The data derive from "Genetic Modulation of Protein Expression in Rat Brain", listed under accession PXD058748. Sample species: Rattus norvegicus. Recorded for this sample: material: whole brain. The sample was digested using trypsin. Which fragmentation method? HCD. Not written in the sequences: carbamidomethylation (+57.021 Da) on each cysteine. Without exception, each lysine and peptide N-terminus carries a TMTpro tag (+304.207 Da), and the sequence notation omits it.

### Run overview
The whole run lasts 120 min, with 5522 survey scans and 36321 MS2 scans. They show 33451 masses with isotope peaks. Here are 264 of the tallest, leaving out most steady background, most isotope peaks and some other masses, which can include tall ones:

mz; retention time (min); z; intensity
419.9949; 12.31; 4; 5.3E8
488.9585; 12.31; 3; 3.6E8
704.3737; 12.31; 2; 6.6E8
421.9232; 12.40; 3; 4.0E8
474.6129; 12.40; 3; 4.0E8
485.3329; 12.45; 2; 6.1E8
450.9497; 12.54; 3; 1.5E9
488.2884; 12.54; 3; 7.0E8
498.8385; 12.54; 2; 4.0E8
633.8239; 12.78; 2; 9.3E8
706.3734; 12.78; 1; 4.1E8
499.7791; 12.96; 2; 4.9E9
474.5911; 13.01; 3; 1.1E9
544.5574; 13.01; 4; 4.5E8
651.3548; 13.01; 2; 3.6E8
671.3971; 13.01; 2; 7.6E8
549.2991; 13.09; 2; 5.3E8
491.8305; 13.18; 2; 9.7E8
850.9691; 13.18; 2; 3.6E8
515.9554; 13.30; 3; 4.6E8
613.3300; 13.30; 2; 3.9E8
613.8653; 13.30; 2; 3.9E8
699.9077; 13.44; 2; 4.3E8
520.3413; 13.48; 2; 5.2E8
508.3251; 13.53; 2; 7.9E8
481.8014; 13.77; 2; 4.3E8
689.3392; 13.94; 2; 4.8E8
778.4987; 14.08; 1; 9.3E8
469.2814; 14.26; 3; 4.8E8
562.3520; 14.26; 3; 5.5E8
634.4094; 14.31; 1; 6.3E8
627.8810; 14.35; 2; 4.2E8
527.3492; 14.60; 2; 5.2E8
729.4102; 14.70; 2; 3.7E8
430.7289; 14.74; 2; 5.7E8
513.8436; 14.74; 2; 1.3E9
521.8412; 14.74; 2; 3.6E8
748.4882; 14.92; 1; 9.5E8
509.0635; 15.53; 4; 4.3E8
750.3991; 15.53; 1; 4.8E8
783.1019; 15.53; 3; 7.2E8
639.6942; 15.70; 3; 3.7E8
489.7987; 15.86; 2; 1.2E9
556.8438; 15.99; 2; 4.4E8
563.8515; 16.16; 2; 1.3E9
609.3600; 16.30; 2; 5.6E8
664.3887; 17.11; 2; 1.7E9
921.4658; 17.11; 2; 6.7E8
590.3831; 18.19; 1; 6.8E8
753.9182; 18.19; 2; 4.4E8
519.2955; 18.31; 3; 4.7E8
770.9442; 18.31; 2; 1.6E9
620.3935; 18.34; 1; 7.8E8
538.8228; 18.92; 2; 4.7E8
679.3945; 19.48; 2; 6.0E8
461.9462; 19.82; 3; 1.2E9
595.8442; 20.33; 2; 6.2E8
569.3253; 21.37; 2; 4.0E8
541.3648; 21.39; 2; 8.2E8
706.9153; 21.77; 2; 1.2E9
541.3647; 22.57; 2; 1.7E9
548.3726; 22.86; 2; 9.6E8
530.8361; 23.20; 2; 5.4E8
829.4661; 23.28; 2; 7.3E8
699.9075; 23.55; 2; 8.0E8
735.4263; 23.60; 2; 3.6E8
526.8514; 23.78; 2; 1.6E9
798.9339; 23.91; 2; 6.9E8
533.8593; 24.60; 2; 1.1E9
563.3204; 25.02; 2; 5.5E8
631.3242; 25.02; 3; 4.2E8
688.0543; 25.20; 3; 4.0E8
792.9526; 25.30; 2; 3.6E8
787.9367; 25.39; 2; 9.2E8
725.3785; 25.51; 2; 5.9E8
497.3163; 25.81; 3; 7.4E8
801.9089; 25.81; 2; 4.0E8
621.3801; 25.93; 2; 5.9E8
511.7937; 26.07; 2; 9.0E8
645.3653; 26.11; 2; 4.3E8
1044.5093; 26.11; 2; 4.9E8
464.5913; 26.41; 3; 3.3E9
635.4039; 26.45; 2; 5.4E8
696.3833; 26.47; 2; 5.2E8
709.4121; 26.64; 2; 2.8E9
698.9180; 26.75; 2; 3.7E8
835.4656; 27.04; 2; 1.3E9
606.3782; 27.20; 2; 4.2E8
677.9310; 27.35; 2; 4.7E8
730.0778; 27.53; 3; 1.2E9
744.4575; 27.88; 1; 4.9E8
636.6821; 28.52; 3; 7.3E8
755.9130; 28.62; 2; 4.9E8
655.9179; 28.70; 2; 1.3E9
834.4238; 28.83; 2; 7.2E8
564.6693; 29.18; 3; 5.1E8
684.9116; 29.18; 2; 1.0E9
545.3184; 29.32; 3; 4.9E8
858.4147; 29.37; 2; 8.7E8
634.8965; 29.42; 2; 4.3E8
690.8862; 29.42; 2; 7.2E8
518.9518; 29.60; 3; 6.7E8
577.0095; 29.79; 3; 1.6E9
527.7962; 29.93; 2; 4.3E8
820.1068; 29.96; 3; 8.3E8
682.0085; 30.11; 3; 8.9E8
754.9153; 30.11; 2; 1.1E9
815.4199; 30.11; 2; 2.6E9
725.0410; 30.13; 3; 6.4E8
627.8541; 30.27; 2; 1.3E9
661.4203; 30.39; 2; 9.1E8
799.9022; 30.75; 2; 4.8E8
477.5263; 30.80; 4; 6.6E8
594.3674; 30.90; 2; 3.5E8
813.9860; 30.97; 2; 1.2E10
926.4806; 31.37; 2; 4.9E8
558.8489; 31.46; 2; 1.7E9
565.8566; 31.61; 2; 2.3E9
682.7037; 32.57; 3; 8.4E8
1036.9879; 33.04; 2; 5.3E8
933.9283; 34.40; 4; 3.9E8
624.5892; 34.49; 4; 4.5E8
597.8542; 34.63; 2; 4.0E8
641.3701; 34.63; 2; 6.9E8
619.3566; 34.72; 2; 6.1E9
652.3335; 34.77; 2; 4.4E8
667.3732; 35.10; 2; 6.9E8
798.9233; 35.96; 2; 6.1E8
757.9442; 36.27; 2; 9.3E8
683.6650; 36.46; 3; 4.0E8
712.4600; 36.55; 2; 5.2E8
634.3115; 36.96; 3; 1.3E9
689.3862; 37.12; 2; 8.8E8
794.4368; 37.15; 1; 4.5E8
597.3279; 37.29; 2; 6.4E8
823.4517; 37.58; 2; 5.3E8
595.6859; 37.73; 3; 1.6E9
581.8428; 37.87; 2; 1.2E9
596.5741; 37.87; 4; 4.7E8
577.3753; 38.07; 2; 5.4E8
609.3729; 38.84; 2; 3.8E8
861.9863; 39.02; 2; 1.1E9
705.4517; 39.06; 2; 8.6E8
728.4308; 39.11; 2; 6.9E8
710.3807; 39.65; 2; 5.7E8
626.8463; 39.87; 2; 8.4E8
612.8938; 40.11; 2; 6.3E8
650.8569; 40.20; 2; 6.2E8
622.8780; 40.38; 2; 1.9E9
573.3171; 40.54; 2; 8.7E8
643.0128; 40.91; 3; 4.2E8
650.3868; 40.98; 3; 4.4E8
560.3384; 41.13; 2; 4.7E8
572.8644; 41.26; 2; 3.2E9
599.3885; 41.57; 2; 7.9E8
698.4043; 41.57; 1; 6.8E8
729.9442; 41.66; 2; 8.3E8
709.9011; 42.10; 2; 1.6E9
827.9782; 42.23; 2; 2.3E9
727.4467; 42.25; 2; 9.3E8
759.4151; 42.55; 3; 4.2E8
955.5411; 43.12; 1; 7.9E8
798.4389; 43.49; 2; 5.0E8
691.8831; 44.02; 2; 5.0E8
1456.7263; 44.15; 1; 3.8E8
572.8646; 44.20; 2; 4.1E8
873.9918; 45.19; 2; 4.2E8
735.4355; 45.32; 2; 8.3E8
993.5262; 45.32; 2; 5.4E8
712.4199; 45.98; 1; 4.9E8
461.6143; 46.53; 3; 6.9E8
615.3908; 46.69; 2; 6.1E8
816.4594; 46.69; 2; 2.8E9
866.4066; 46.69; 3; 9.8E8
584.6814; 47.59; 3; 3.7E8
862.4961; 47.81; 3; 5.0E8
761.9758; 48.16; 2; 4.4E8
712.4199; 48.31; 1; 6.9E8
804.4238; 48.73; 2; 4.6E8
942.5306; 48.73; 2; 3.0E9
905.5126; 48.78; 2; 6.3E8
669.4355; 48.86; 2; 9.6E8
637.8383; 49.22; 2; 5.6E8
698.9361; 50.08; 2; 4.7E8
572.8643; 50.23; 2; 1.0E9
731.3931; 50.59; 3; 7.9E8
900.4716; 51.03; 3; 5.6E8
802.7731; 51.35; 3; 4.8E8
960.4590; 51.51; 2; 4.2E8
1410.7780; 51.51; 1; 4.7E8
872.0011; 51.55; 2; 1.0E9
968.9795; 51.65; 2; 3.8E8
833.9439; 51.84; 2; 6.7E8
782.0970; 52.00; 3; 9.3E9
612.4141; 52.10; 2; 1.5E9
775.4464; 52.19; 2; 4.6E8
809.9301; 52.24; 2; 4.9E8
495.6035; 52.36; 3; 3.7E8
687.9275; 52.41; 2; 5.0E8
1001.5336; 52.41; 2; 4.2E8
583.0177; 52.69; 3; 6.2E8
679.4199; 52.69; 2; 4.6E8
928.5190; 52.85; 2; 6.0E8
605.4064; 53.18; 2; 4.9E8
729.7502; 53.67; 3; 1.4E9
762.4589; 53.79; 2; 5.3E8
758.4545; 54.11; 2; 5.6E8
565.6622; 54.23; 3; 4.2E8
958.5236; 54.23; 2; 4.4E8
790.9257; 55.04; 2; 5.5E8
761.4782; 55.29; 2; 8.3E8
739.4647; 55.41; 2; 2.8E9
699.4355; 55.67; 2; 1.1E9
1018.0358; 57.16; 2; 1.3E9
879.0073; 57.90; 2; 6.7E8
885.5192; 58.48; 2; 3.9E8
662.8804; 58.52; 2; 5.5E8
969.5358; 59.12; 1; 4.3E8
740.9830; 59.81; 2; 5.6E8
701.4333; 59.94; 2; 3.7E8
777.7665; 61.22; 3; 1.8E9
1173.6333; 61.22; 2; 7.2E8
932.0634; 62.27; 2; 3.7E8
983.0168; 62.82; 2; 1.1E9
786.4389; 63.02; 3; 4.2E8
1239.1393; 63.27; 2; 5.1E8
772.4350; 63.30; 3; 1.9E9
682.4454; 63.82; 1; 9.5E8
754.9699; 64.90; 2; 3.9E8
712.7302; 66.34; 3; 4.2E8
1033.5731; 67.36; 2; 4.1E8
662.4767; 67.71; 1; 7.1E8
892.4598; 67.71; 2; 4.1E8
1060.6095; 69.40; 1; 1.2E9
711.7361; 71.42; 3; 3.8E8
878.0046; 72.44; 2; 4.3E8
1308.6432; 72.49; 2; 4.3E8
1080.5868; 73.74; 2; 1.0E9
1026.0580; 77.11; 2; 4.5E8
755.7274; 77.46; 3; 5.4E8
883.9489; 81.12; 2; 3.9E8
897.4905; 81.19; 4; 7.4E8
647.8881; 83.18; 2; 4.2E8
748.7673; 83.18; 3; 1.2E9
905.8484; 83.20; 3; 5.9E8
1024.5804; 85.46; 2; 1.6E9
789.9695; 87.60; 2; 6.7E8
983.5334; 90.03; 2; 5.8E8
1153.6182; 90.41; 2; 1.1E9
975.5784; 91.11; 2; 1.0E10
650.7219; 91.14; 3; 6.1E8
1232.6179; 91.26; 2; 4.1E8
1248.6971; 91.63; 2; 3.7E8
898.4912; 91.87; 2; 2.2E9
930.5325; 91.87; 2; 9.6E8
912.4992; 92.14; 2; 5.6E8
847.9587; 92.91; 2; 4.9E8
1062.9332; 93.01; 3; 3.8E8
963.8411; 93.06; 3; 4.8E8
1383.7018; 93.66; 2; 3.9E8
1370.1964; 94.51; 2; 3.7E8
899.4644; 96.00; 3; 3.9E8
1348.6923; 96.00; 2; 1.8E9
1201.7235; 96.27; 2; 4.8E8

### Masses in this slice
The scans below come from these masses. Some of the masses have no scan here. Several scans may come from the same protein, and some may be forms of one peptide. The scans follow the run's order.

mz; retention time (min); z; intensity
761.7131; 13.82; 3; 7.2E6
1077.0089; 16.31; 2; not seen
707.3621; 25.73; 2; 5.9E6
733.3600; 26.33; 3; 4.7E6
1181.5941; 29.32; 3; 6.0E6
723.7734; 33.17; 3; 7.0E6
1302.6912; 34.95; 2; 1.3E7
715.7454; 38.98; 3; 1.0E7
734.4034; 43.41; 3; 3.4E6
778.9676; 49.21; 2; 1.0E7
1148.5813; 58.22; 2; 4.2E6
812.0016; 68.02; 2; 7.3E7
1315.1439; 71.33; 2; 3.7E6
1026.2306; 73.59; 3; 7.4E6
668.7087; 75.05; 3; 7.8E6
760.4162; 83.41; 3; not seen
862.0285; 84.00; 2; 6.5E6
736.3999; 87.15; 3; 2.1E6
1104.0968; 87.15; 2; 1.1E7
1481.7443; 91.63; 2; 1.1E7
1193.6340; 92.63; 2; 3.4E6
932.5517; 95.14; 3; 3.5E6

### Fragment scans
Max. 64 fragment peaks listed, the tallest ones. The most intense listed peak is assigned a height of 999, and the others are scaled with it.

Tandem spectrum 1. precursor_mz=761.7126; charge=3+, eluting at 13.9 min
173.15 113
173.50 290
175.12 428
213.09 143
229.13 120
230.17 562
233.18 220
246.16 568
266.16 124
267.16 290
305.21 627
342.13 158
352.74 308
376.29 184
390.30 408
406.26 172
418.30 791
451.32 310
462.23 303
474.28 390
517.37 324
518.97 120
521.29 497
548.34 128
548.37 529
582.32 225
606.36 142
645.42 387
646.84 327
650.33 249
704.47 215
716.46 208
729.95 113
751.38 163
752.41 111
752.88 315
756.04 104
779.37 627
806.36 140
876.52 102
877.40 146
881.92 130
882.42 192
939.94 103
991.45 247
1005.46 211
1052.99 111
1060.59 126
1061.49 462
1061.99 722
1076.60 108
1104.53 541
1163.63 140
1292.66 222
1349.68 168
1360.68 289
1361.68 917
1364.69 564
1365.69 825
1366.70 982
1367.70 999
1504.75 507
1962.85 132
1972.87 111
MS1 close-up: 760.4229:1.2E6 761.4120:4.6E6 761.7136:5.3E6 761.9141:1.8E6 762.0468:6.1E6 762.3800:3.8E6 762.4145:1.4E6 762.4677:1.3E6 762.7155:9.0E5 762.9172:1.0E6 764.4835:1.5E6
Explained peaks:
y1 +K 451.32
y2 +P 548.37
y3 +R 704.47
y3(2+) 352.74
y5 +GD 876.52
y6(2+) +A 474.28
y7 +E 1076.60
y8 +S 1163.63
y8(2+) 582.32
y9 +E 1292.66
y9(2+) 646.84
y11 +PD 1504.75
y11(2+) 752.88
y13(2+) +EE 881.92
b1 +T 406.26
b2 +D 521.29
b3 +E 650.33
b4 +E 779.37
b6 +PD 991.45
a4 751.38
precursor-NH3(3+) 756.04
int EPD 342.13
whole tag 305.21
y13(2+) iso1 882.42
Sequences that fit:
#1 TDEEPDESEAGDRPK	secure
Protein: X-ray repair cross complementing 5 (Xrcc5, A0ABK0LB79)

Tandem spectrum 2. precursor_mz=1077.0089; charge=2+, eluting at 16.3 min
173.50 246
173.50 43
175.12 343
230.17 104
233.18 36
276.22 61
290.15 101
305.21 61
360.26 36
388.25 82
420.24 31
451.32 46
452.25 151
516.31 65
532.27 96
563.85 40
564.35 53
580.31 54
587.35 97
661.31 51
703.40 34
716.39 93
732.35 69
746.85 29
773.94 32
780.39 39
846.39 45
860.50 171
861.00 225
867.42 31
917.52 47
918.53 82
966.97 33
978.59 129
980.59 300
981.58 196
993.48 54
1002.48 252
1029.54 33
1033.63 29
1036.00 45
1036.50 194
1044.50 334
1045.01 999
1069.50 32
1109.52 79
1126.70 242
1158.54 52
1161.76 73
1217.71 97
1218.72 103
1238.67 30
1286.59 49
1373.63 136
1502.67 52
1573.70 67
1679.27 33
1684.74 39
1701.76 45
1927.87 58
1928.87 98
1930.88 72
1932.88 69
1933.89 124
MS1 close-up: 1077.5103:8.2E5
Explained peaks:
y1 +R 175.12
y2 +D 290.15
y4 +LE 532.27
y5 +E 661.31
y6 +A 732.35
y7 +N 846.39
y9 +PT 1044.50
y10 +N 1158.54
y11 +Q 1286.59
y12 +S 1373.63
y13 +E 1502.67
y14 +A 1573.70
y15 +Q 1701.76
b1 +M[+15.9949] 452.25
b2 +Q 580.31
b4 +AE 780.39
b5 +S 867.42
b7 +QN 1109.52
y15-NH3 1684.74
b2-CH4SO 516.31
b3-CH4SO 587.35
b4-CH4SO 716.39
precursor-CH4SO(2+) 1045.01
whole tag 305.21
Sequences that fit:
#1 M[+15.9949]QAESQNPTNAELEDR	secure
Protein: Tankyrase 1 binding protein 1 (Tnks1bp1, D3ZF26)

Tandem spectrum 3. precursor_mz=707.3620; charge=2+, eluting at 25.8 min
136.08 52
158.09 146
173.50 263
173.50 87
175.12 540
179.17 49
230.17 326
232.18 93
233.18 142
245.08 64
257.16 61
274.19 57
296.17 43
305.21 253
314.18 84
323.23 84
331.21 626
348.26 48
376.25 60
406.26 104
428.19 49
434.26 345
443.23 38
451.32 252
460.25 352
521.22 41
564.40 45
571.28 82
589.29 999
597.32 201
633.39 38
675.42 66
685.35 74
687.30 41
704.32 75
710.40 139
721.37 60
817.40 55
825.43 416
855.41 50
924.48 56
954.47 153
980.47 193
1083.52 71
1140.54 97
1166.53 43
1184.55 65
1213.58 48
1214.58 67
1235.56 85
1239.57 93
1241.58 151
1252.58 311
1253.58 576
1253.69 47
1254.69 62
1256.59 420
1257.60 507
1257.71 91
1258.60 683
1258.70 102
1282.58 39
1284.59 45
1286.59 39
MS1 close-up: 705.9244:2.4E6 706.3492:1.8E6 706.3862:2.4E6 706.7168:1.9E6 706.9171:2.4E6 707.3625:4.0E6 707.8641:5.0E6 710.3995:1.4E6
Explained peaks:
y1 +R 175.12
y2 +V 274.19
y3 +G 331.21
y4 +E 460.25
y5 +E 589.29
y6 +D 704.32
y7 +I 817.40
y8 +Y 980.47
b1 +E 434.26
b2 +Y 597.32
b3 +I 710.40
b4 +D 825.43
b5 +E 954.47
b6 +E 1083.52
b7 +G 1140.54
y1-NH3 158.09
y2-NH3 257.16
y3-NH3 314.18
y4-NH3 443.23
y5-H2O 571.28
y6-NH3 687.30
a1 406.26
int DE 245.08
int YIDE 521.22
imm(Y) 136.08
whole tag 305.21
Sequences that fit:
#1 EYIDEEGVR	secure
Protein: Sin3A associated protein 130 (Sap130, A0ABK0MAF5)

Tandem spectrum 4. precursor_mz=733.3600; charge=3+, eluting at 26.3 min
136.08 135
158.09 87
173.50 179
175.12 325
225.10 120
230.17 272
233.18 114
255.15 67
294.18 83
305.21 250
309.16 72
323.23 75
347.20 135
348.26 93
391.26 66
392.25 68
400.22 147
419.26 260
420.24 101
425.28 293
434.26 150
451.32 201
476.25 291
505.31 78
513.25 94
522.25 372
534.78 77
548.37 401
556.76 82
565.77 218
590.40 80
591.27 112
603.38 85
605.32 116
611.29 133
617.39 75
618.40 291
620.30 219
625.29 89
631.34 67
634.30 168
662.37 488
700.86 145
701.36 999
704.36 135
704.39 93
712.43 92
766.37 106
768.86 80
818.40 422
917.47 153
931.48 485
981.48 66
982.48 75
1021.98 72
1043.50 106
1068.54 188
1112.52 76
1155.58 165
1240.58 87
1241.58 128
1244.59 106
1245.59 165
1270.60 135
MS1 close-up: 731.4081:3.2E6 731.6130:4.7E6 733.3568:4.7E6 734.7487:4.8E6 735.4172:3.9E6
Explained peaks:
y1 +R 175.12
y3 +TA 347.20
y4 +E 476.25
y5 +D 591.27
y6 +L 704.36
y7 +N 818.40
y8 +L 931.48
y9 +H 1068.54
y9(2+) 534.78
y10 +S 1155.58
y11 +D 1270.60
y13(2+) +HE 768.86
b1 +E 434.26
b3 +LD 662.37
b4(2+) +H 400.22
b6 +ED 1043.50
b6(2+) 522.25
b7(2+) +S 565.77
b8(2+) +H 634.30
y1-NH3 158.09
b6-H2O(2+) 513.25
b7-H2O 1112.52
b7-H2O(2+) 556.76
b8-H2O(2+) 625.29
int SH 225.10
whole tag 305.21
Sequences that fit:
#1 ELDHEDSHLNLDETAR	secure
Protein: Bromodomain-containing protein 9 (Brd9, D4ACF5)

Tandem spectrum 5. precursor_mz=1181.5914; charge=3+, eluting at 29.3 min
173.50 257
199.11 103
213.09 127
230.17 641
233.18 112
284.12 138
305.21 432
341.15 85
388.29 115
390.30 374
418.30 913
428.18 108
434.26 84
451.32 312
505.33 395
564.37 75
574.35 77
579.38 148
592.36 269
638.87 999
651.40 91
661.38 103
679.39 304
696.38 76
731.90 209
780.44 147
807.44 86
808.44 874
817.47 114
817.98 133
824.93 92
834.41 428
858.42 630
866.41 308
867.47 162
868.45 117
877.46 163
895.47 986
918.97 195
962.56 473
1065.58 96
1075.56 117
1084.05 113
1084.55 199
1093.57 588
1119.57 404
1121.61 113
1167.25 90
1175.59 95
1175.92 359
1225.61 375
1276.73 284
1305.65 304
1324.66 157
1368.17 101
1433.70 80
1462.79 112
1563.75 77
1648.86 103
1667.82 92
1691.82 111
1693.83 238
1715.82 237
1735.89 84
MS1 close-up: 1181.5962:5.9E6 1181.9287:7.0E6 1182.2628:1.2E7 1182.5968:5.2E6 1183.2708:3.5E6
Explained peaks:
y1 +K 451.32
y2 +Q 579.38
y6 962.56
y9 +ASR 1276.73
y9(2+) 638.87
y10(2+) +D 696.38
y11 +A 1462.79
y11(2+) 731.90
y13 +GE 1648.86
y13(2+) 824.93
y14 +S 1735.89
y14(2+) 868.45
y15(2+) +T 918.97
y19(2+) 1084.05
y20(2+) +A 1119.57
y22(2+) +PD 1225.61
y24(2+) +PT 1324.66
b1 +L 418.30
b2 +S 505.33
b3 +S 592.36
b4 +S 679.39
b5 +E 808.44
b6 +S 895.47
b8 +PT 1093.57
b10 +PD 1305.65
b12 +AG 1433.70
b3-H2O 574.35
b4-H2O 661.38
b6-H2O 877.46
b8-H2O 1075.56
a1 390.30
a3 564.37
a4 651.40
a5 780.44
a6 867.47
a8 1065.58
precursor-H2O(3+) 1175.59
precursor-NH3(3+) 1175.92
int PT 199.11
int PD 213.09
int PDA 284.12
int PDAG 341.15
int PDAGS 428.18
whole tag 305.21
y19(2+) iso1 1084.55
Sequences that fit:
#1 LSSSESPTPDAGSSVTSGEADASRPGTQQK	secure
Protein: Kinesin-like protein KIF21A (Kif21a, D3ZCG2)

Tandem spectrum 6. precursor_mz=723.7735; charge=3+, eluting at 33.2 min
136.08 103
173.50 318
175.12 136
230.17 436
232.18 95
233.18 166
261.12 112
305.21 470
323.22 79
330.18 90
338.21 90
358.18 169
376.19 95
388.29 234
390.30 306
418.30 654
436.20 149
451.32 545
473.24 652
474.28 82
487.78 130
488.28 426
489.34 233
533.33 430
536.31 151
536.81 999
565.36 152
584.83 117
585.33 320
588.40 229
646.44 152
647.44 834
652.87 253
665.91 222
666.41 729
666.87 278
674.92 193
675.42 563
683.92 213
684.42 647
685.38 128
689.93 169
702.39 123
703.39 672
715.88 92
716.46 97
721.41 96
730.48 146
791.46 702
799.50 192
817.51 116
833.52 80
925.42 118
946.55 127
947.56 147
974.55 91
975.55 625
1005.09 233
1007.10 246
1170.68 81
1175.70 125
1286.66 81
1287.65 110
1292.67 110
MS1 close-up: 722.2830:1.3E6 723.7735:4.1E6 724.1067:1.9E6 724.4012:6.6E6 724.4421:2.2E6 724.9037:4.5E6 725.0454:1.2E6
Explained peaks:
y1 +K 451.32
y2 +N 565.36
y4 +PE 791.46
b1 +I 418.30
b2 +A 489.34
b3 +V 588.40
b4 +Q 716.46
b5 +T 817.51
b6 +E 946.55
b7(2+) +K 689.93
b5-H2O 799.50
a1 390.30
whole tag 305.21
b6 iso1 947.56
Sequences that fit:
#1 IAVQTEKPENK	secure
Protein: Inactive tyrosine-protein kinase PEAK1 (Peak1, D4A563)

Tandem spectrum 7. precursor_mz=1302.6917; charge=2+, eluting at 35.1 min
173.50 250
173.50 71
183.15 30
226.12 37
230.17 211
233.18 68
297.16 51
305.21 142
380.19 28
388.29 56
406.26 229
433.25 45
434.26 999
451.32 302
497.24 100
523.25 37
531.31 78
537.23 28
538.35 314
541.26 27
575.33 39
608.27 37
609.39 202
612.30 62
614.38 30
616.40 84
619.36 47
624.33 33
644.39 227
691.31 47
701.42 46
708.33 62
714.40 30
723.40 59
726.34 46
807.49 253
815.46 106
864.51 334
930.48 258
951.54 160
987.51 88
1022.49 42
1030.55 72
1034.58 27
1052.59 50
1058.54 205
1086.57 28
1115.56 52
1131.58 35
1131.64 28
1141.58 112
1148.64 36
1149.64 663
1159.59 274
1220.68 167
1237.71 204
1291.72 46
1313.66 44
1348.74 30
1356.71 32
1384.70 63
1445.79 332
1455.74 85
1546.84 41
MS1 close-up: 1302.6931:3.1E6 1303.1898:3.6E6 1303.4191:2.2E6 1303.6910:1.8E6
Explained peaks:
y1 +K 451.32
y2 +S 538.35
y3 +A 609.39
y5 +PT 807.49
y6 +G 864.51
y7 +S 951.54
y8 +T 1052.59
y9 +P 1149.64
y10 +A 1220.68
y11 +A 1291.72
y12 +G 1348.74
y13 +P 1445.79
y13(2+) 723.40
y14 +T 1546.84
b1 +E 434.26
b2 +P 531.31
b3 +L 644.39
b4 +G 701.42
b5 +N 815.46
b6 +D 930.48
b7 +G 987.51
b8 +A 1058.54
b9 +T 1159.59
b11 +PG 1313.66
b12 +A 1384.70
b13 +A 1455.74
y8-H2O 1034.58
y9-H2O 1131.64
y13-H2O(2+) 714.40
b9-H2O 1141.58
a1 406.26
a3 616.40
a8 1030.55
a12 1356.71
int PGA 226.12
int PGAA 297.16
int PLGND 497.24
int PTSGPT 541.26
whole tag 305.21
Sequences that fit:
#1 EPLGNDGATPGAAPTSGPTASK	secure
Protein: Vacuolar protein sorting-associated protein 11 homolog (Vps11, D3ZTB4)

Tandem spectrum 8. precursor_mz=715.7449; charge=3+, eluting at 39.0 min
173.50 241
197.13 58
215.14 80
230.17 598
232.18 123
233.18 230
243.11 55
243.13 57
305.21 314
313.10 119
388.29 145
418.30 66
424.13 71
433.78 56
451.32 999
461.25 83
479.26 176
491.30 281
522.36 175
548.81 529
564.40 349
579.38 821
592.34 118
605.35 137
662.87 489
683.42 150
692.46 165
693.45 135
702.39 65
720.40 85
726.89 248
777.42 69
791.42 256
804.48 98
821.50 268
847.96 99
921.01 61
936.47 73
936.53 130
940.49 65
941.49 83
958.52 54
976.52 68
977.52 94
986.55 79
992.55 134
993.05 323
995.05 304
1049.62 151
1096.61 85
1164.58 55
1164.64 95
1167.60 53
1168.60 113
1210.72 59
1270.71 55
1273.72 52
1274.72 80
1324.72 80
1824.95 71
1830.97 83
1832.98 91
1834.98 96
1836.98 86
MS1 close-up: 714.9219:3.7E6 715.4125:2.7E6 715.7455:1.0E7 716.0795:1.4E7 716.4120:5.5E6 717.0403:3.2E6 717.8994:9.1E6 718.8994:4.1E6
Explained peaks:
y1 +K 451.32
y2 +L 564.40
y3 +E 693.45
y4 +Q 821.50
y5 +D 936.53
y6 +L 1049.62
y7 +D 1164.64
b2(2+) +KE 433.78
b3(2+) +D 491.30
b4 +D 1096.61
b4(2+) 548.81
b5(2+) +L 605.35
b6 +D 1324.72
b6(2+) 662.87
b7(2+) +Q 726.89
b8(2+) +E 791.42
b9(2+) +L 847.96
y4-NH3 804.48
int EL-CO 215.14
int EL 243.13
whole tag 305.21
Sequences that fit:
#1 KEDDLDQELK	secure
Protein: Coiled-coil domain-containing protein 181 (Ccdc181, Q6AYN9)

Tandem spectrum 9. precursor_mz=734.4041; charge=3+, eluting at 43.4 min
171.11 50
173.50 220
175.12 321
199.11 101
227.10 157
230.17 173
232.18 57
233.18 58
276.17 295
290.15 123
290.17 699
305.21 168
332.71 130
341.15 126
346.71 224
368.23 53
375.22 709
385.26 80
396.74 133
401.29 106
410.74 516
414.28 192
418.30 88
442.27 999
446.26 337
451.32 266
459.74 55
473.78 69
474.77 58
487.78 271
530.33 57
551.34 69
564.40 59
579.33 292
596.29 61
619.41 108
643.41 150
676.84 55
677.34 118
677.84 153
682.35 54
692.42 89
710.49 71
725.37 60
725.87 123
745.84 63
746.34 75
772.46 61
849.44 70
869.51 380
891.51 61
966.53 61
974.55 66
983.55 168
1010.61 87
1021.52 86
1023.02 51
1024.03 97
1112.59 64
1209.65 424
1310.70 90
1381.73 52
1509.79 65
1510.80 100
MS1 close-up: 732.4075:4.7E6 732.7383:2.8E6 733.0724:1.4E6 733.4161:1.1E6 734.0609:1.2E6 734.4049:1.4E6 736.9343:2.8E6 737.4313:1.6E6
Explained peaks:
y1 +R 175.12
y3 +LL 401.29
y4 +E 530.33
y5 +I 643.41
y6 +E 772.46
y7 +P 869.51
y8 +N 983.55
y9 +E 1112.59
y10 +P 1209.65
y11 +T 1310.70
y12 +A 1381.73
y14 +GA 1509.79
b1 +H 442.27
b2 +H 579.33
b2(2+) 290.17
b3 +L 692.42
b3(2+) 346.71
b4(2+) +G 375.22
b5(2+) +A 410.74
b6 +A 891.51
b6(2+) 446.26
y8-NH3 966.53
b7-H2O 974.55
b7-H2O(2+) 487.78
a1 414.28
a2 551.34
int LG 171.11
int TP 199.11
int PE 227.10
int PEN 341.15
whole tag 305.21
y14 iso1 1510.80
Sequences that fit:
#1 HHLGAATPENPEIELLR	secure
Protein: RCG31143 (Mycbp, A6IS38)

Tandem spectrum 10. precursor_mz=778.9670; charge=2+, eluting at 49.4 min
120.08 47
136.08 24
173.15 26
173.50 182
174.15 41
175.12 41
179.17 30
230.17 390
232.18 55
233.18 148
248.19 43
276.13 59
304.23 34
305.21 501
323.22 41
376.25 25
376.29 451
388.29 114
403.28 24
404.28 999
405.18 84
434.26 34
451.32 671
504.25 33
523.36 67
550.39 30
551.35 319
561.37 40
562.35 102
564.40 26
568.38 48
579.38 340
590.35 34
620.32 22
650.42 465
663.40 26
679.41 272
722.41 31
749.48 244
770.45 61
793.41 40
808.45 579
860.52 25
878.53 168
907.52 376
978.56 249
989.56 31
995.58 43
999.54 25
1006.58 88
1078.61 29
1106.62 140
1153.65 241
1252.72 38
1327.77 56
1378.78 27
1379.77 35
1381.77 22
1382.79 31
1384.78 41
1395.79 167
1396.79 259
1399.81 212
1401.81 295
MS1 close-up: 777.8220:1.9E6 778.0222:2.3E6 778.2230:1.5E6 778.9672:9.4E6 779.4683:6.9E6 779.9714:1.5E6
Explained peaks:
y1 +K 451.32
y2 +Q 579.38
y3 +A 650.42
y4 +V 749.48
y5 +E 878.53
y6 +Q 1006.58
y7 +F 1153.65
b1 +V 404.28
b2 +F 551.35
b3 +Q 679.41
b4 +E 808.45
b5 +V 907.52
b6 +A 978.56
b7 +Q 1106.62
y2-H2O 561.37
y2-NH3 562.35
y5-H2O 860.52
y6-NH3 989.56
a1 376.29
a2 523.36
a7 1078.61
precursor-NH3(2+) 770.45
int FQ 276.13
int FQE 405.18
int FQEV 504.25
imm(F) 120.08
whole tag 305.21
Sequences that fit:
#1 VFQEVAQK	secure
Protein: Arf-GAP with GTPase, ANK repeat and PH domain-containing protein 2 (Agap2, Q8CGU4)

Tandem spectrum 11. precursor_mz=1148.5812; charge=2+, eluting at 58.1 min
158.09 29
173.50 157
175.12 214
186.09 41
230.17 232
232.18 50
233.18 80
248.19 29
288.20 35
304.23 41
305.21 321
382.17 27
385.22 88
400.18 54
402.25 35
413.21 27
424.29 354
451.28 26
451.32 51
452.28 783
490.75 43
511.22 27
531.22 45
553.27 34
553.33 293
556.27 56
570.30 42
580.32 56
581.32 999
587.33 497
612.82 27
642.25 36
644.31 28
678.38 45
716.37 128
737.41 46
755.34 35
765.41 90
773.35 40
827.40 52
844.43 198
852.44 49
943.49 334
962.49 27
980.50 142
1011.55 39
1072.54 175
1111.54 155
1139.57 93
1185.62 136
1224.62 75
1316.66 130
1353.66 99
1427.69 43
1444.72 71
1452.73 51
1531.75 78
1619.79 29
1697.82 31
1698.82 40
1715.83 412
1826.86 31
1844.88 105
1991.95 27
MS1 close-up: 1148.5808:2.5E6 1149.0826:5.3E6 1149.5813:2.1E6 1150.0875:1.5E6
Explained peaks:
y1 +R 175.12
y2 +L 288.20
y3 +N 402.25
y5 +GQ 587.33
y6 +E 716.37
y7 +Q 844.43
y8 +V 943.49
y9 +E 1072.54
y10 +I 1185.62
y11 +M 1316.66
y12 +Q 1444.72
y13 +S 1531.75
y15 +PS 1715.83
y16 +E 1844.88
b1 +F 452.28
b2 +E 581.32
b3 +P 678.38
b4 +S 765.41
b5 +S 852.44
b6 +Q 980.50
b7 +M 1111.54
b8 +I 1224.62
b9 +E 1353.66
b10 +V 1452.73
y1-NH3 158.09
y3-NH3 385.22
y5-NH3 570.30
y7-NH3 827.40
y12-NH3 1427.69
y15-H2O 1697.82
y15-NH3 1698.82
y16-H2O 1826.86
b6-H2O 962.49
b15-NH3 1991.95
a1 424.29
a2 553.33
a4 737.41
precursor-H2O(2+) 1139.57
int GQ 186.09
int PSSQ 400.18
int GQNL 413.21
int PSSQM 531.22
int PSSQMI 644.31
whole tag 305.21
Sequences that fit:
#1 FEPSSQMIEVQEGQNLR	secure
Protein: Nodal modulator 1 (Nomo1, D3ZSA9)

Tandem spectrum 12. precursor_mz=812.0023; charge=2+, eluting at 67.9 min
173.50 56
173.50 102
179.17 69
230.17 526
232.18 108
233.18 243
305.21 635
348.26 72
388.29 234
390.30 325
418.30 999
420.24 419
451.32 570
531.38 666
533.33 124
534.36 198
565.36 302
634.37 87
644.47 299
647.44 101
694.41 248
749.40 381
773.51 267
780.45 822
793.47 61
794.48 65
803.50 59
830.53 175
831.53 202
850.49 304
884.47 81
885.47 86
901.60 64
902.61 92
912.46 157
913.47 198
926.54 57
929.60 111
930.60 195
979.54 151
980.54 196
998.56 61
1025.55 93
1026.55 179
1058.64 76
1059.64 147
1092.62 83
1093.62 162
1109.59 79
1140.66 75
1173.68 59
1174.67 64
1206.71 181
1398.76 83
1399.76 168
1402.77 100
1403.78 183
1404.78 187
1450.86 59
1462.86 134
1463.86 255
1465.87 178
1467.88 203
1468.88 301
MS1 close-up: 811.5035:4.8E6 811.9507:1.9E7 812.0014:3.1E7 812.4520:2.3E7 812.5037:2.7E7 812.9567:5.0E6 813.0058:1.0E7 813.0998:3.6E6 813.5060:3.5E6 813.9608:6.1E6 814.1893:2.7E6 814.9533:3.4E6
Explained peaks:
y1 +K 451.32
y2 +N 565.36
y3 +E 694.41
y4 +V 793.47
y5 +G 850.49
y6 +E 979.54
y7 +L 1092.62
b1 +L 418.30
b2 +L 531.38
b3 +L 644.47
b4 +E 773.51
b5 +G 830.53
b6 +V 929.60
b7 +E 1058.64
a1 390.30
a6 901.60
whole tag 305.21
Sequences that fit:
#1 LLLEGVENK	secure
Protein: Long-chain-fatty-acid--CoA ligase 1 (Acsl1, P18163)

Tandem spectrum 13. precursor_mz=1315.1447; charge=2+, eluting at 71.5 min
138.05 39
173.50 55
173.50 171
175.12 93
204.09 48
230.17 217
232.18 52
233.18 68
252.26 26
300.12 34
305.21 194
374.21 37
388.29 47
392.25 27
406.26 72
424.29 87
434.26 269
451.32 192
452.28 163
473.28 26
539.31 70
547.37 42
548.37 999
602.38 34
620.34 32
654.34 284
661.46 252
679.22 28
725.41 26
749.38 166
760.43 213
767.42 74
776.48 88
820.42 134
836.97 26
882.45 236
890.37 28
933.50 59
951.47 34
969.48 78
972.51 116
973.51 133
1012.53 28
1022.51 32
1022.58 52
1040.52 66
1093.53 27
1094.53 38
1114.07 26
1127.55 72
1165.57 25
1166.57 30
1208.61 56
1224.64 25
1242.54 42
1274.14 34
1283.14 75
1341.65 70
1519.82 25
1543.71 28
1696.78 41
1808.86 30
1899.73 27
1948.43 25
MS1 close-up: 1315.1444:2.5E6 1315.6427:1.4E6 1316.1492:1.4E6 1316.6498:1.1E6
Explained peaks:
y1 +K 451.32
y2 +P 548.37
y3 +L 661.46
y4 +D 776.48
b1 +F 452.28
b2 +S 539.31
b3 +D 654.34
b4 +L 767.42
b5 +D 882.45
b6 +S 969.48
b7 +A 1040.52
b8 +S 1127.55
b10 +VD 1341.65
b12 +SD 1543.71
y6-CH4SO 1022.58
y8-CH4SO 1224.64
b6-H2O 951.47
b7-H2O 1022.51
b9-H2O 1208.61
a1 424.29
a7 1012.53
precursor-CH4SO(2+) 1283.14
whole tag 305.21
Sequences that fit:
#1 FSDLDSASVDSDM[+15.9949]YDLPK	secure
Protein: Emerin (Emd, Q63190)

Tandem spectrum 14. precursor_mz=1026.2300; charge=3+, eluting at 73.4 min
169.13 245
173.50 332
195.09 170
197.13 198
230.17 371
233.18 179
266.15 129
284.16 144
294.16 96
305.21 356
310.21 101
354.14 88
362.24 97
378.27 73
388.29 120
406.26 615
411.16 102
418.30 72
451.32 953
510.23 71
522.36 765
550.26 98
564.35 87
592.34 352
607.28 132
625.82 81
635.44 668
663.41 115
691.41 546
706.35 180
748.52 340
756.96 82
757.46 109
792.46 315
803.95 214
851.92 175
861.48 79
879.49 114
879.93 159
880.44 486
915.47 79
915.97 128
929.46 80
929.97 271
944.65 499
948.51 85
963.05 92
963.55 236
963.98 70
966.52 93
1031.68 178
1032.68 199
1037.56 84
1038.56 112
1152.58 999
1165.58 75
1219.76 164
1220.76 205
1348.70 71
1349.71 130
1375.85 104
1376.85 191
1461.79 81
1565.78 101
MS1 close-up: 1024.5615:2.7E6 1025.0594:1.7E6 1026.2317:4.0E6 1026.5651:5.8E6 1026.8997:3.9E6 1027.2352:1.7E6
Explained peaks:
y1 +K 451.32
y2 +A 522.36
y3 +L 635.44
y4 +L 748.52
y6 +PV 944.65
y7 +S 1031.68
y9 +ST 1219.76
y11 +GV 1375.85
y12(2+) +H 756.96
y16(2+) 963.05
b1 +T 406.26
b2 +W 592.34
b3 +V 691.41
b4 +T 792.46
b5 +S 879.49
b6 +S 966.52
b7 +A 1037.56
b8 +D 1152.58
b10 +PV 1348.70
b14(2+) 879.93
b15(2+) +V 929.46
b5-H2O 861.48
b6-H2O 948.51
b16-H2O(2+) 963.98
a1 378.27
a2 564.35
a3 663.41
int PV-CO 169.13
int HG 195.09
int PV 197.13
int PVS-H2O 266.15
int PVS 284.16
int HGV 294.16
int PVL 310.21
int SEH 354.14
int SEHG 411.16
int PVSEH 550.26
int PVSEHG 607.28
whole tag 305.21
y12(2+) iso1 757.46
y7 iso1 1032.68
y9 iso1 1220.76
Sequences that fit:
#1 TWVTSSADPVSEHGVSTSPVLLAK	secure
Protein: Tankyrase 1 binding protein 1 (Tnks1bp1, D3ZF26)

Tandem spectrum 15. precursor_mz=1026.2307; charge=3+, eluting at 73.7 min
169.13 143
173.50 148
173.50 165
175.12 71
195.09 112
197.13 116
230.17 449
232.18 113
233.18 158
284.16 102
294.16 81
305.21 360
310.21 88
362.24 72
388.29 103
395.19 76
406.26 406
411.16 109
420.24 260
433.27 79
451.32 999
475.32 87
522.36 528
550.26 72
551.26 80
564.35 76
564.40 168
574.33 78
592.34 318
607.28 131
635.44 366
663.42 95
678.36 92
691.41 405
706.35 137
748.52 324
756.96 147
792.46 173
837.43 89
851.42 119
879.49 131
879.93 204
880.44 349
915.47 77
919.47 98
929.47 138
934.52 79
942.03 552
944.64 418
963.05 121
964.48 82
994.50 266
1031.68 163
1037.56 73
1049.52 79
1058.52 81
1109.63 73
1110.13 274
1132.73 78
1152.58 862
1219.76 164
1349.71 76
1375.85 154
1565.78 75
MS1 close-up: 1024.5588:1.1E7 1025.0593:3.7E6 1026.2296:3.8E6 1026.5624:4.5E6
Same precursor as scan 14 and at about the same time. The peaks in common include scan 14's y3, y4, y6, y7, y9, y11, y12(2+) and y16(2+).
Explained peaks:
y1 +K 451.32
y2 +A 522.36
y3 +L 635.44
y4 +L 748.52
y6 +PV 944.64
y7 +S 1031.68
y8 +T 1132.73
y9 +S 1219.76
y11 +GV 1375.85
y12(2+) +H 756.96
y16(2+) 963.05
b1 +T 406.26
b2 +W 592.34
b3 +V 691.41
b4 +T 792.46
b5 +S 879.49
b7 +SA 1037.56
b8 +D 1152.58
b13(2+) 851.42
b14(2+) +G 879.93
b15(2+) +V 929.47
b2-H2O 574.33
a2 564.35
a3 663.42
int PV-CO 169.13
int HG 195.09
int PV 197.13
int PVS 284.16
int HGV 294.16
int PVL 310.21
int SEHG 411.16
int PVSEH 550.26
int PVSEHG 607.28
whole tag 305.21
b14(2+) iso1 880.44
Sequences that fit:
#1 TWVTSSADPVSEHGVSTSPVLLAK	secure
Protein: Tankyrase 1 binding protein 1 (Tnks1bp1, D3ZF26)

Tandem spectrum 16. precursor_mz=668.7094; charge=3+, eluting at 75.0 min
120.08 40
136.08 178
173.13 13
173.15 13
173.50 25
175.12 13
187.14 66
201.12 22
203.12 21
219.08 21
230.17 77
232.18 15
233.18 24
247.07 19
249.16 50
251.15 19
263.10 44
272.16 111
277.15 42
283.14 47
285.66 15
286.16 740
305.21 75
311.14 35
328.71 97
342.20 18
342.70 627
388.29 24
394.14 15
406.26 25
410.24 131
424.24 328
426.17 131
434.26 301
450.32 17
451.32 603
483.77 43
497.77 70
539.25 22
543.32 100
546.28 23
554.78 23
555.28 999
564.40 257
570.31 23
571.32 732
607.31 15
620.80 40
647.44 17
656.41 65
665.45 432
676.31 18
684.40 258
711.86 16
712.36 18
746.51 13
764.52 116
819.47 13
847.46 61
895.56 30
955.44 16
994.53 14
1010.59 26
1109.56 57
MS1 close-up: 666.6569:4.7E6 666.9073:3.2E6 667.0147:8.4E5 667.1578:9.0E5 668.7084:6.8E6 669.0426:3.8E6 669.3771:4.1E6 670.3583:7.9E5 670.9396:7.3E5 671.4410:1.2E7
Explained peaks:
y1 +K 451.32
y2 +I 564.40
y3 +T 665.45
y4 +V 764.52
y5 +M 895.56
y6 +D 1010.59
b1 +E 434.26
b2 +H 571.32
b2(2+) 286.16
b3 +L 684.40
b3(2+) 342.70
b4 +Y 847.46
b4(2+) 424.24
b5 +F 994.53
b5(2+) 497.77
b6 +D 1109.56
b6(2+) 555.28
b7(2+) +M 620.80
y3-H2O 647.44
y4-H2O 746.51
b2-H2O(2+) 277.15
b6-H2O(2+) 546.28
b9-H2O(2+) 711.86
a1 406.26
a2 543.32
a3 656.41
a4 819.47
int VT-CO 173.13
int VT 201.12
int DM-CO 219.08
int DM 247.07
int HL 251.15
int FD 263.10
int YF-CO 283.14
int YF 311.14
int FDM 394.14
int YFD 426.17
int LYFD 539.25
imm(F) 120.08
imm(Y) 136.08
whole tag 305.21
b9-H2O(2+) iso1 712.36
Sequences that fit:
#1 EHLYFDMVTIK	secure
Protein: Nodal modulator 1 (Nomo1, D3ZSA9)

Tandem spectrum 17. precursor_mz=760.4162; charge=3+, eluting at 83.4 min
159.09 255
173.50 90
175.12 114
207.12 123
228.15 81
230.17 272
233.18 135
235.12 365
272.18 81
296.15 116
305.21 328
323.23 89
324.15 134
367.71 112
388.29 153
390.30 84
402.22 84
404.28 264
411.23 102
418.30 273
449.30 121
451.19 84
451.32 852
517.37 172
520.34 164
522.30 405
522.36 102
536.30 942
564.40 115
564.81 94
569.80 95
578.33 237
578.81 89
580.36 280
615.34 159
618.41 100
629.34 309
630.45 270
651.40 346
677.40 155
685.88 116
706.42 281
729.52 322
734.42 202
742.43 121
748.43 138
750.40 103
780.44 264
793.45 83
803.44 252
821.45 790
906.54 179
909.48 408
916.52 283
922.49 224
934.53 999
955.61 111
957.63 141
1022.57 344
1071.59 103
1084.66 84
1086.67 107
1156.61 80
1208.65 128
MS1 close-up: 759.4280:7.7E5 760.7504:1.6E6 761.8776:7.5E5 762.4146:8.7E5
Explained peaks:
y1 +K 451.32
y2 +E 580.36
y3 +A 651.40
y4 +E 780.44
y5 +E 909.48
y6 +L 1022.57
y7 +W 1208.65
b1 +L 418.30
b2 +C 578.33
b3 +V 677.40
b4 +G 734.42
b5 +S 821.45
b6 +L 934.53
b7 +H 1071.59
b7(2+) 536.30
b8(2+) +W 629.34
b9(2+) +L 685.88
b10(2+) +E 750.40
b5-H2O 803.44
b6-H2O 916.52
a1 390.30
a4 706.42
a5 793.45
a6 906.54
int HW-CO 296.15
int HW 324.15
imm(W) 159.09
whole tag 305.21
Sequences that fit:
#1 LCVGSLHWLEEAEK	secure
Protein: Tetratricopeptide repeat protein 7B (Ttc7b, A0A8I6A7F1)

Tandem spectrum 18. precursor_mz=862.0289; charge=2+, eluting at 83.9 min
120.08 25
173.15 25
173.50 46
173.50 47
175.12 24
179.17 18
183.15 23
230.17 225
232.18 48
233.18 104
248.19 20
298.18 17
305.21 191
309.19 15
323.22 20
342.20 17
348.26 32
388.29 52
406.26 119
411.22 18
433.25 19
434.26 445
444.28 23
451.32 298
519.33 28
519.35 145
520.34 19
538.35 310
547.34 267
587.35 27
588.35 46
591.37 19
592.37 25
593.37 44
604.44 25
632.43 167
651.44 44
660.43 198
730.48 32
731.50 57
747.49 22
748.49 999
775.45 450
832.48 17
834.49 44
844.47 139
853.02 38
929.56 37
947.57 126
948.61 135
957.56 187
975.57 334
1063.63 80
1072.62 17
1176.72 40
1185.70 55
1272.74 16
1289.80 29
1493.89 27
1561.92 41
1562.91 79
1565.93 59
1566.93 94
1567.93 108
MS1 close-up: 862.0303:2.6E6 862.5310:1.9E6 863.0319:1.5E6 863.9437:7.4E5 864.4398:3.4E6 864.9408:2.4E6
Explained peaks:
y1 +K 451.32
y2 +S 538.35
y3 +L 651.44
y4 +P 748.49
y6 +SL 948.61
y7 +D 1063.63
y8 +L 1176.72
y9 +L 1289.80
b1 +E 434.26
b2 +L 547.34
b3 +L 660.43
b4 +D 775.45
b6 +SL 975.57
b7 +P 1072.62
b8 +L 1185.70
b9 +S 1272.74
y2-H2O 520.34
y4-H2O 730.48
b5-H2O 844.47
b6-H2O 957.56
a1 406.26
a2 519.35
a3 632.43
a6 947.57
precursor-H2O(2+) 853.02
int SLP 298.18
int LLD 342.20
whole tag 305.21
Sequences that fit:
#1 ELLDSLPLSK	secure
Protein: CDC16 cell division cycle 16 homolog (S. cerevisiae) (Cdc16, Q4V884)

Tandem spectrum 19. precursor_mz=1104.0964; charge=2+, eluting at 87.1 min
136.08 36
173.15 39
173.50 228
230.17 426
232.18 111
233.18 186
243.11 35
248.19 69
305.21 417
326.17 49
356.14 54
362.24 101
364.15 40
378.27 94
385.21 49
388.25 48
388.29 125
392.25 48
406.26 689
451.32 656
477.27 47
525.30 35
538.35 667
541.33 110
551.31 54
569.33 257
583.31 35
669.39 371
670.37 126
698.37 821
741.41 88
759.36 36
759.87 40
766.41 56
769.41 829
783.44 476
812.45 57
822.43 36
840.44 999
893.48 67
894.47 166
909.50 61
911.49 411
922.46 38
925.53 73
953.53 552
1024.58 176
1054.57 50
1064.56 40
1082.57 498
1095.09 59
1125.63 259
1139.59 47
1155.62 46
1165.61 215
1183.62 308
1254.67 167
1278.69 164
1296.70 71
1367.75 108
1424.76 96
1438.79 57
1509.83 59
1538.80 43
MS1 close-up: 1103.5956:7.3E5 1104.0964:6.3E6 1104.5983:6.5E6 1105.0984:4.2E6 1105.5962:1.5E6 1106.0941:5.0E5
Explained peaks:
y1 +K 451.32
y2 +S 538.35
y3 +M 669.39
y4 +N 783.44
y5 +Q 911.49
y6 +I 1024.58
y7 +T 1125.63
y8 +E 1254.67
y9 +L 1367.75
y10 +A 1438.79
y11 +A 1509.83
b1 +T 406.26
b2 +Y 569.33
b3 +E 698.37
b4 +A 769.41
b5 +A 840.44
b6 +L 953.53
b7 +E 1082.57
b8 +T 1183.62
b9 +I 1296.70
b10 +Q 1424.76
b11 +N 1538.80
y4-NH3 766.41
y5-H2O 893.48
y5-NH3 894.47
b2-H2O 551.31
b5-H2O 822.43
b7-H2O 1064.56
b8-H2O 1165.61
b9-H2O 1278.69
a1 378.27
a2 541.33
a3 670.37
a4 741.41
a5 812.45
a6 925.53
a7 1054.57
a8 1155.62
precursor-H2O(2+) 1095.09
int QN 243.11
int YEA 364.15
int EAAL 385.21
imm(Y) 136.08
whole tag 305.21
Sequences that fit:
#1 TYEAALETIQNMSK	secure
Protein: 26S proteasome non-ATPase regulatory subunit 11 (Psmd11, F1LMZ8)

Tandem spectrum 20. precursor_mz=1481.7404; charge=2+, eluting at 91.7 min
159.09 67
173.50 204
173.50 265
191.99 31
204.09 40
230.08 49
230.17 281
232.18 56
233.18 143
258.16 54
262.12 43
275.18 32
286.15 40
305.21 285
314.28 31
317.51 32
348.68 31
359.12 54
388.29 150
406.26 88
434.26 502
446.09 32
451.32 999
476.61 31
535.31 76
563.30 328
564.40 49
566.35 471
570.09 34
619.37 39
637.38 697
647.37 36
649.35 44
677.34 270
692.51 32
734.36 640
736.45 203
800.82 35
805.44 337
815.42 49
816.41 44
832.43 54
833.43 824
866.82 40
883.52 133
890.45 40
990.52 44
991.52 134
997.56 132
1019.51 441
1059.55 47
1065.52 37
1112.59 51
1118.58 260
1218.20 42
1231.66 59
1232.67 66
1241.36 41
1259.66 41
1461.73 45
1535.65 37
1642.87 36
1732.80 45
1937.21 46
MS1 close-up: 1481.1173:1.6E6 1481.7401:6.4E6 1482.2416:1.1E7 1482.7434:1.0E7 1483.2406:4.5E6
Explained peaks:
y1 +K 451.32
y2 +D 566.35
y3 +A 637.38
y4 +V 736.45
y5 +F 883.52
y6 +N 997.56
y7 +D 1112.59
y8 +F 1259.66
y15(2+) 1065.52
b1 +E 434.26
b2 +E 563.30
b3 +N 677.34
b4 +G 734.36
b5 +V 833.43
b6 +W 1019.51
b7 +V 1118.58
b8 +L 1231.66
y3-H2O 619.37
b5-H2O 815.42
b5-NH3 816.41
a1 406.26
a2 535.31
a3 649.35
a5 805.44
a6 991.52
int ND 230.08
int VW-CO 258.16
int NF 262.12
int VW 286.15
int NDE 359.12
imm(W) 159.09
whole tag 305.21
b8 iso1 1232.67
Sequences that fit:
#1 EENGVWVLNDENFDNFVADK	secure
Protein: Protein disulfide-isomerase A4 (Pdia4, P38659)

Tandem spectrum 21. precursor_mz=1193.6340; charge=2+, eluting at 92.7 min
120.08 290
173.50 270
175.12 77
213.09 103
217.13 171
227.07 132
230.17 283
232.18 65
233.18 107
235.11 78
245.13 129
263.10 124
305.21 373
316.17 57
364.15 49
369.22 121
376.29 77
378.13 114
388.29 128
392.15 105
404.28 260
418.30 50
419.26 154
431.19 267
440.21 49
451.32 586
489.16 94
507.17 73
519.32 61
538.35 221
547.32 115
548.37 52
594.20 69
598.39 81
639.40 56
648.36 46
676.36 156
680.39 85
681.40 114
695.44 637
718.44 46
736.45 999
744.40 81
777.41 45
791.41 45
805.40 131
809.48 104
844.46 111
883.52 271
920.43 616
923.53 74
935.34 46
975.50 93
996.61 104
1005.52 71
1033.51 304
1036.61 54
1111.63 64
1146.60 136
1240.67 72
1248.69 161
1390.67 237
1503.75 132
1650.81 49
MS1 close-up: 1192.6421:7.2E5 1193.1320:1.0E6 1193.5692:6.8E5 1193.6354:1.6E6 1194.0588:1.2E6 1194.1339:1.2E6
Explained peaks:
y1 +K 451.32
y2 +S 538.35
y3 +T 639.40
y4 +P 736.45
y5 +F 883.52
y6 +L 996.61
y7 +D 1111.63
y8 +E 1240.67
b1 +N 419.26
b2 +Q 547.32
b3 +E 676.36
b4 +E 805.40
b5 +D 920.43
b6 +I 1033.51
b7 +I 1146.60
b9 +ED 1390.67
b10 +L 1503.75
b11 +F 1650.81
y4-H2O 718.44
y14-H2O(2+) 975.50
a2 519.32
a3 648.36
a4 777.41
a6 1005.52
int FP-CO 217.13
int FP 245.13
imm(F) 120.08
whole tag 305.21
Sequences that fit:
#1 NQEEDIIEDLFPTSK	secure
Protein: a variant or close relative of X-ray repair cross complementing 5 (Xrcc5, A0ABK0LB79)

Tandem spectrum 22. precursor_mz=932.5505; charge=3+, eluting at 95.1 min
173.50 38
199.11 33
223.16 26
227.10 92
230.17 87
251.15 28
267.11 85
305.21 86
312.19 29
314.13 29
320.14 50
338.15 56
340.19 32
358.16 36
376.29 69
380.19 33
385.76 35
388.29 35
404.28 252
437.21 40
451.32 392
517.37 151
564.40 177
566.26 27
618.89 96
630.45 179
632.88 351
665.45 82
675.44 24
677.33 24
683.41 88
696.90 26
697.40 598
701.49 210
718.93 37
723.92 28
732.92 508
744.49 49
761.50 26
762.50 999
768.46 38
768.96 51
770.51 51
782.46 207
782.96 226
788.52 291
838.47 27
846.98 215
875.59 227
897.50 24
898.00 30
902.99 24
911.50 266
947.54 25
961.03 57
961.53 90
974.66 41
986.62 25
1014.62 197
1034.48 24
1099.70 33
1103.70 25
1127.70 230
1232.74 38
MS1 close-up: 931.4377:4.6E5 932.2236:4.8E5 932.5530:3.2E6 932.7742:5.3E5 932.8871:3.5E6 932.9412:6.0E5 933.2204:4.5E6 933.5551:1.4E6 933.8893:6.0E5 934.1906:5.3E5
Explained peaks:
y1 +K 451.32
y2 +L 564.40
y3 +T 665.45
y4 +P 762.50
y5 +L 875.59
y6 +V 974.66
y7 +E 1103.70
y8 +E 1232.74
b1 +V 404.28
b2 +L 517.37
b3 +L 630.45
b4 +A 701.49
b5 +S 788.52
b7 +PE 1014.62
b8 +L 1127.70
b9(2+) +H 632.88
b10(2+) +E 697.40
b11(2+) +A 732.92
b12(2+) +V 782.46
b13(2+) +E 846.98
b14(2+) +E 911.50
b15(2+) +V 961.03
y4-H2O 744.49
b5-H2O 770.51
b11-H2O(2+) 723.92
a1 376.29
a7 986.62
a8 1099.70
int PT 199.11
int LH-CO 223.16
int PE 227.10
int LH 251.15
int HE 267.11
int LPT 312.19
int SPE 314.13
int HEA-H2O 320.14
int HEA 338.15
int PEL 340.19
int VEE 358.16
int ELH 380.19
int HEAV 437.21
int PELHEA 677.33
whole tag 305.21
b12(2+) iso1 782.96
b15(2+) iso1 961.53
Sequences that fit:
#1 VLLASPELHEAVEEVLPTLK	secure
Protein: Long-chain fatty acid transport protein 2 (Slc27a2, P97524)

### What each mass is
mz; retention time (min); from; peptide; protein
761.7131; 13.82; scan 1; TDEEPDESEAGDRPK; Xrcc5
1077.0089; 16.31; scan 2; M[+15.9949]QAESQNPTNAELEDR; Tnks1bp1
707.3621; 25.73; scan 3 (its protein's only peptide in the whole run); EYIDEEGVR; Sap130 (rests on one peptide)
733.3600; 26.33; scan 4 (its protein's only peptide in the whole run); ELDHEDSHLNLDETAR; Brd9 (rests on one peptide)
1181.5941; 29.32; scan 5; LSSSESPTPDAGSSVTSGEADASRPGTQQK; Kif21a
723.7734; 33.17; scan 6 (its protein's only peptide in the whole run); IAVQTEKPENK; Peak1 (rests on one peptide)
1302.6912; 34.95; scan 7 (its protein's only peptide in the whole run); EPLGNDGATPGAAPTSGPTASK; Vps11 (rests on one peptide)
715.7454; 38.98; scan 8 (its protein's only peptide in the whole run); KEDDLDQELK; Ccdc181 (rests on one peptide)
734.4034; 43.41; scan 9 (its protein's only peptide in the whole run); HHLGAATPENPEIELLR; Mycbp (rests on one peptide)
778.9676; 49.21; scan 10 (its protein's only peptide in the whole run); VFQEVAQK; Agap2 (rests on one peptide)
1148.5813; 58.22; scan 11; FEPSSQMIEVQEGQNLR; Nomo1
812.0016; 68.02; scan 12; LLLEGVENK; Acsl1
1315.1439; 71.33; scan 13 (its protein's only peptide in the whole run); FSDLDSASVDSDM[+15.9949]YDLPK; Emd (rests on one peptide)
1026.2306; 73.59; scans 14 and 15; TWVTSSADPVSEHGVSTSPVLLAK; Tnks1bp1
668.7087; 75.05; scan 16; EHLYFDMVTIK; Nomo1
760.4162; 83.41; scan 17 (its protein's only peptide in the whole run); LCVGSLHWLEEAEK; Ttc7b (rests on one peptide)
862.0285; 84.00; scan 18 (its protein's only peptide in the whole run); ELLDSLPLSK; Cdc16 (rests on one peptide)
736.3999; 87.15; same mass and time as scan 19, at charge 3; TYEAALETIQNMSK; Psmd11
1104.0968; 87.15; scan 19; TYEAALETIQNMSK; Psmd11
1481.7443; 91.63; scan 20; EENGVWVLNDENFDNFVADK; Pdia4
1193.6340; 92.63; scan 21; NQEEDIIEDLFPTSK; a variant or close relative of Xrcc5
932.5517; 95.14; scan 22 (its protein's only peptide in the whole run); VLLASPELHEAVEEVLPTLK; Slc27a2 (rests on one peptide)

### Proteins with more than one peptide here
- Scans 1 and 21: 2 peptides of X-ray repair cross complementing 5 (Xrcc5, A0ABK0LB79) or of its close relatives.
- Scans 2, 14 and 15: 2 peptides of Tankyrase 1 binding protein 1 (Tnks1bp1, D3ZF26). These scans cover residues 264-287 and 1051-1066 of its 1705 residues.
- Scans 11 and 16: 2 peptides of Nodal modulator 1 (Nomo1, D3ZSA9). These scans cover residues 374-384 and 927-943 of its 1230 residues.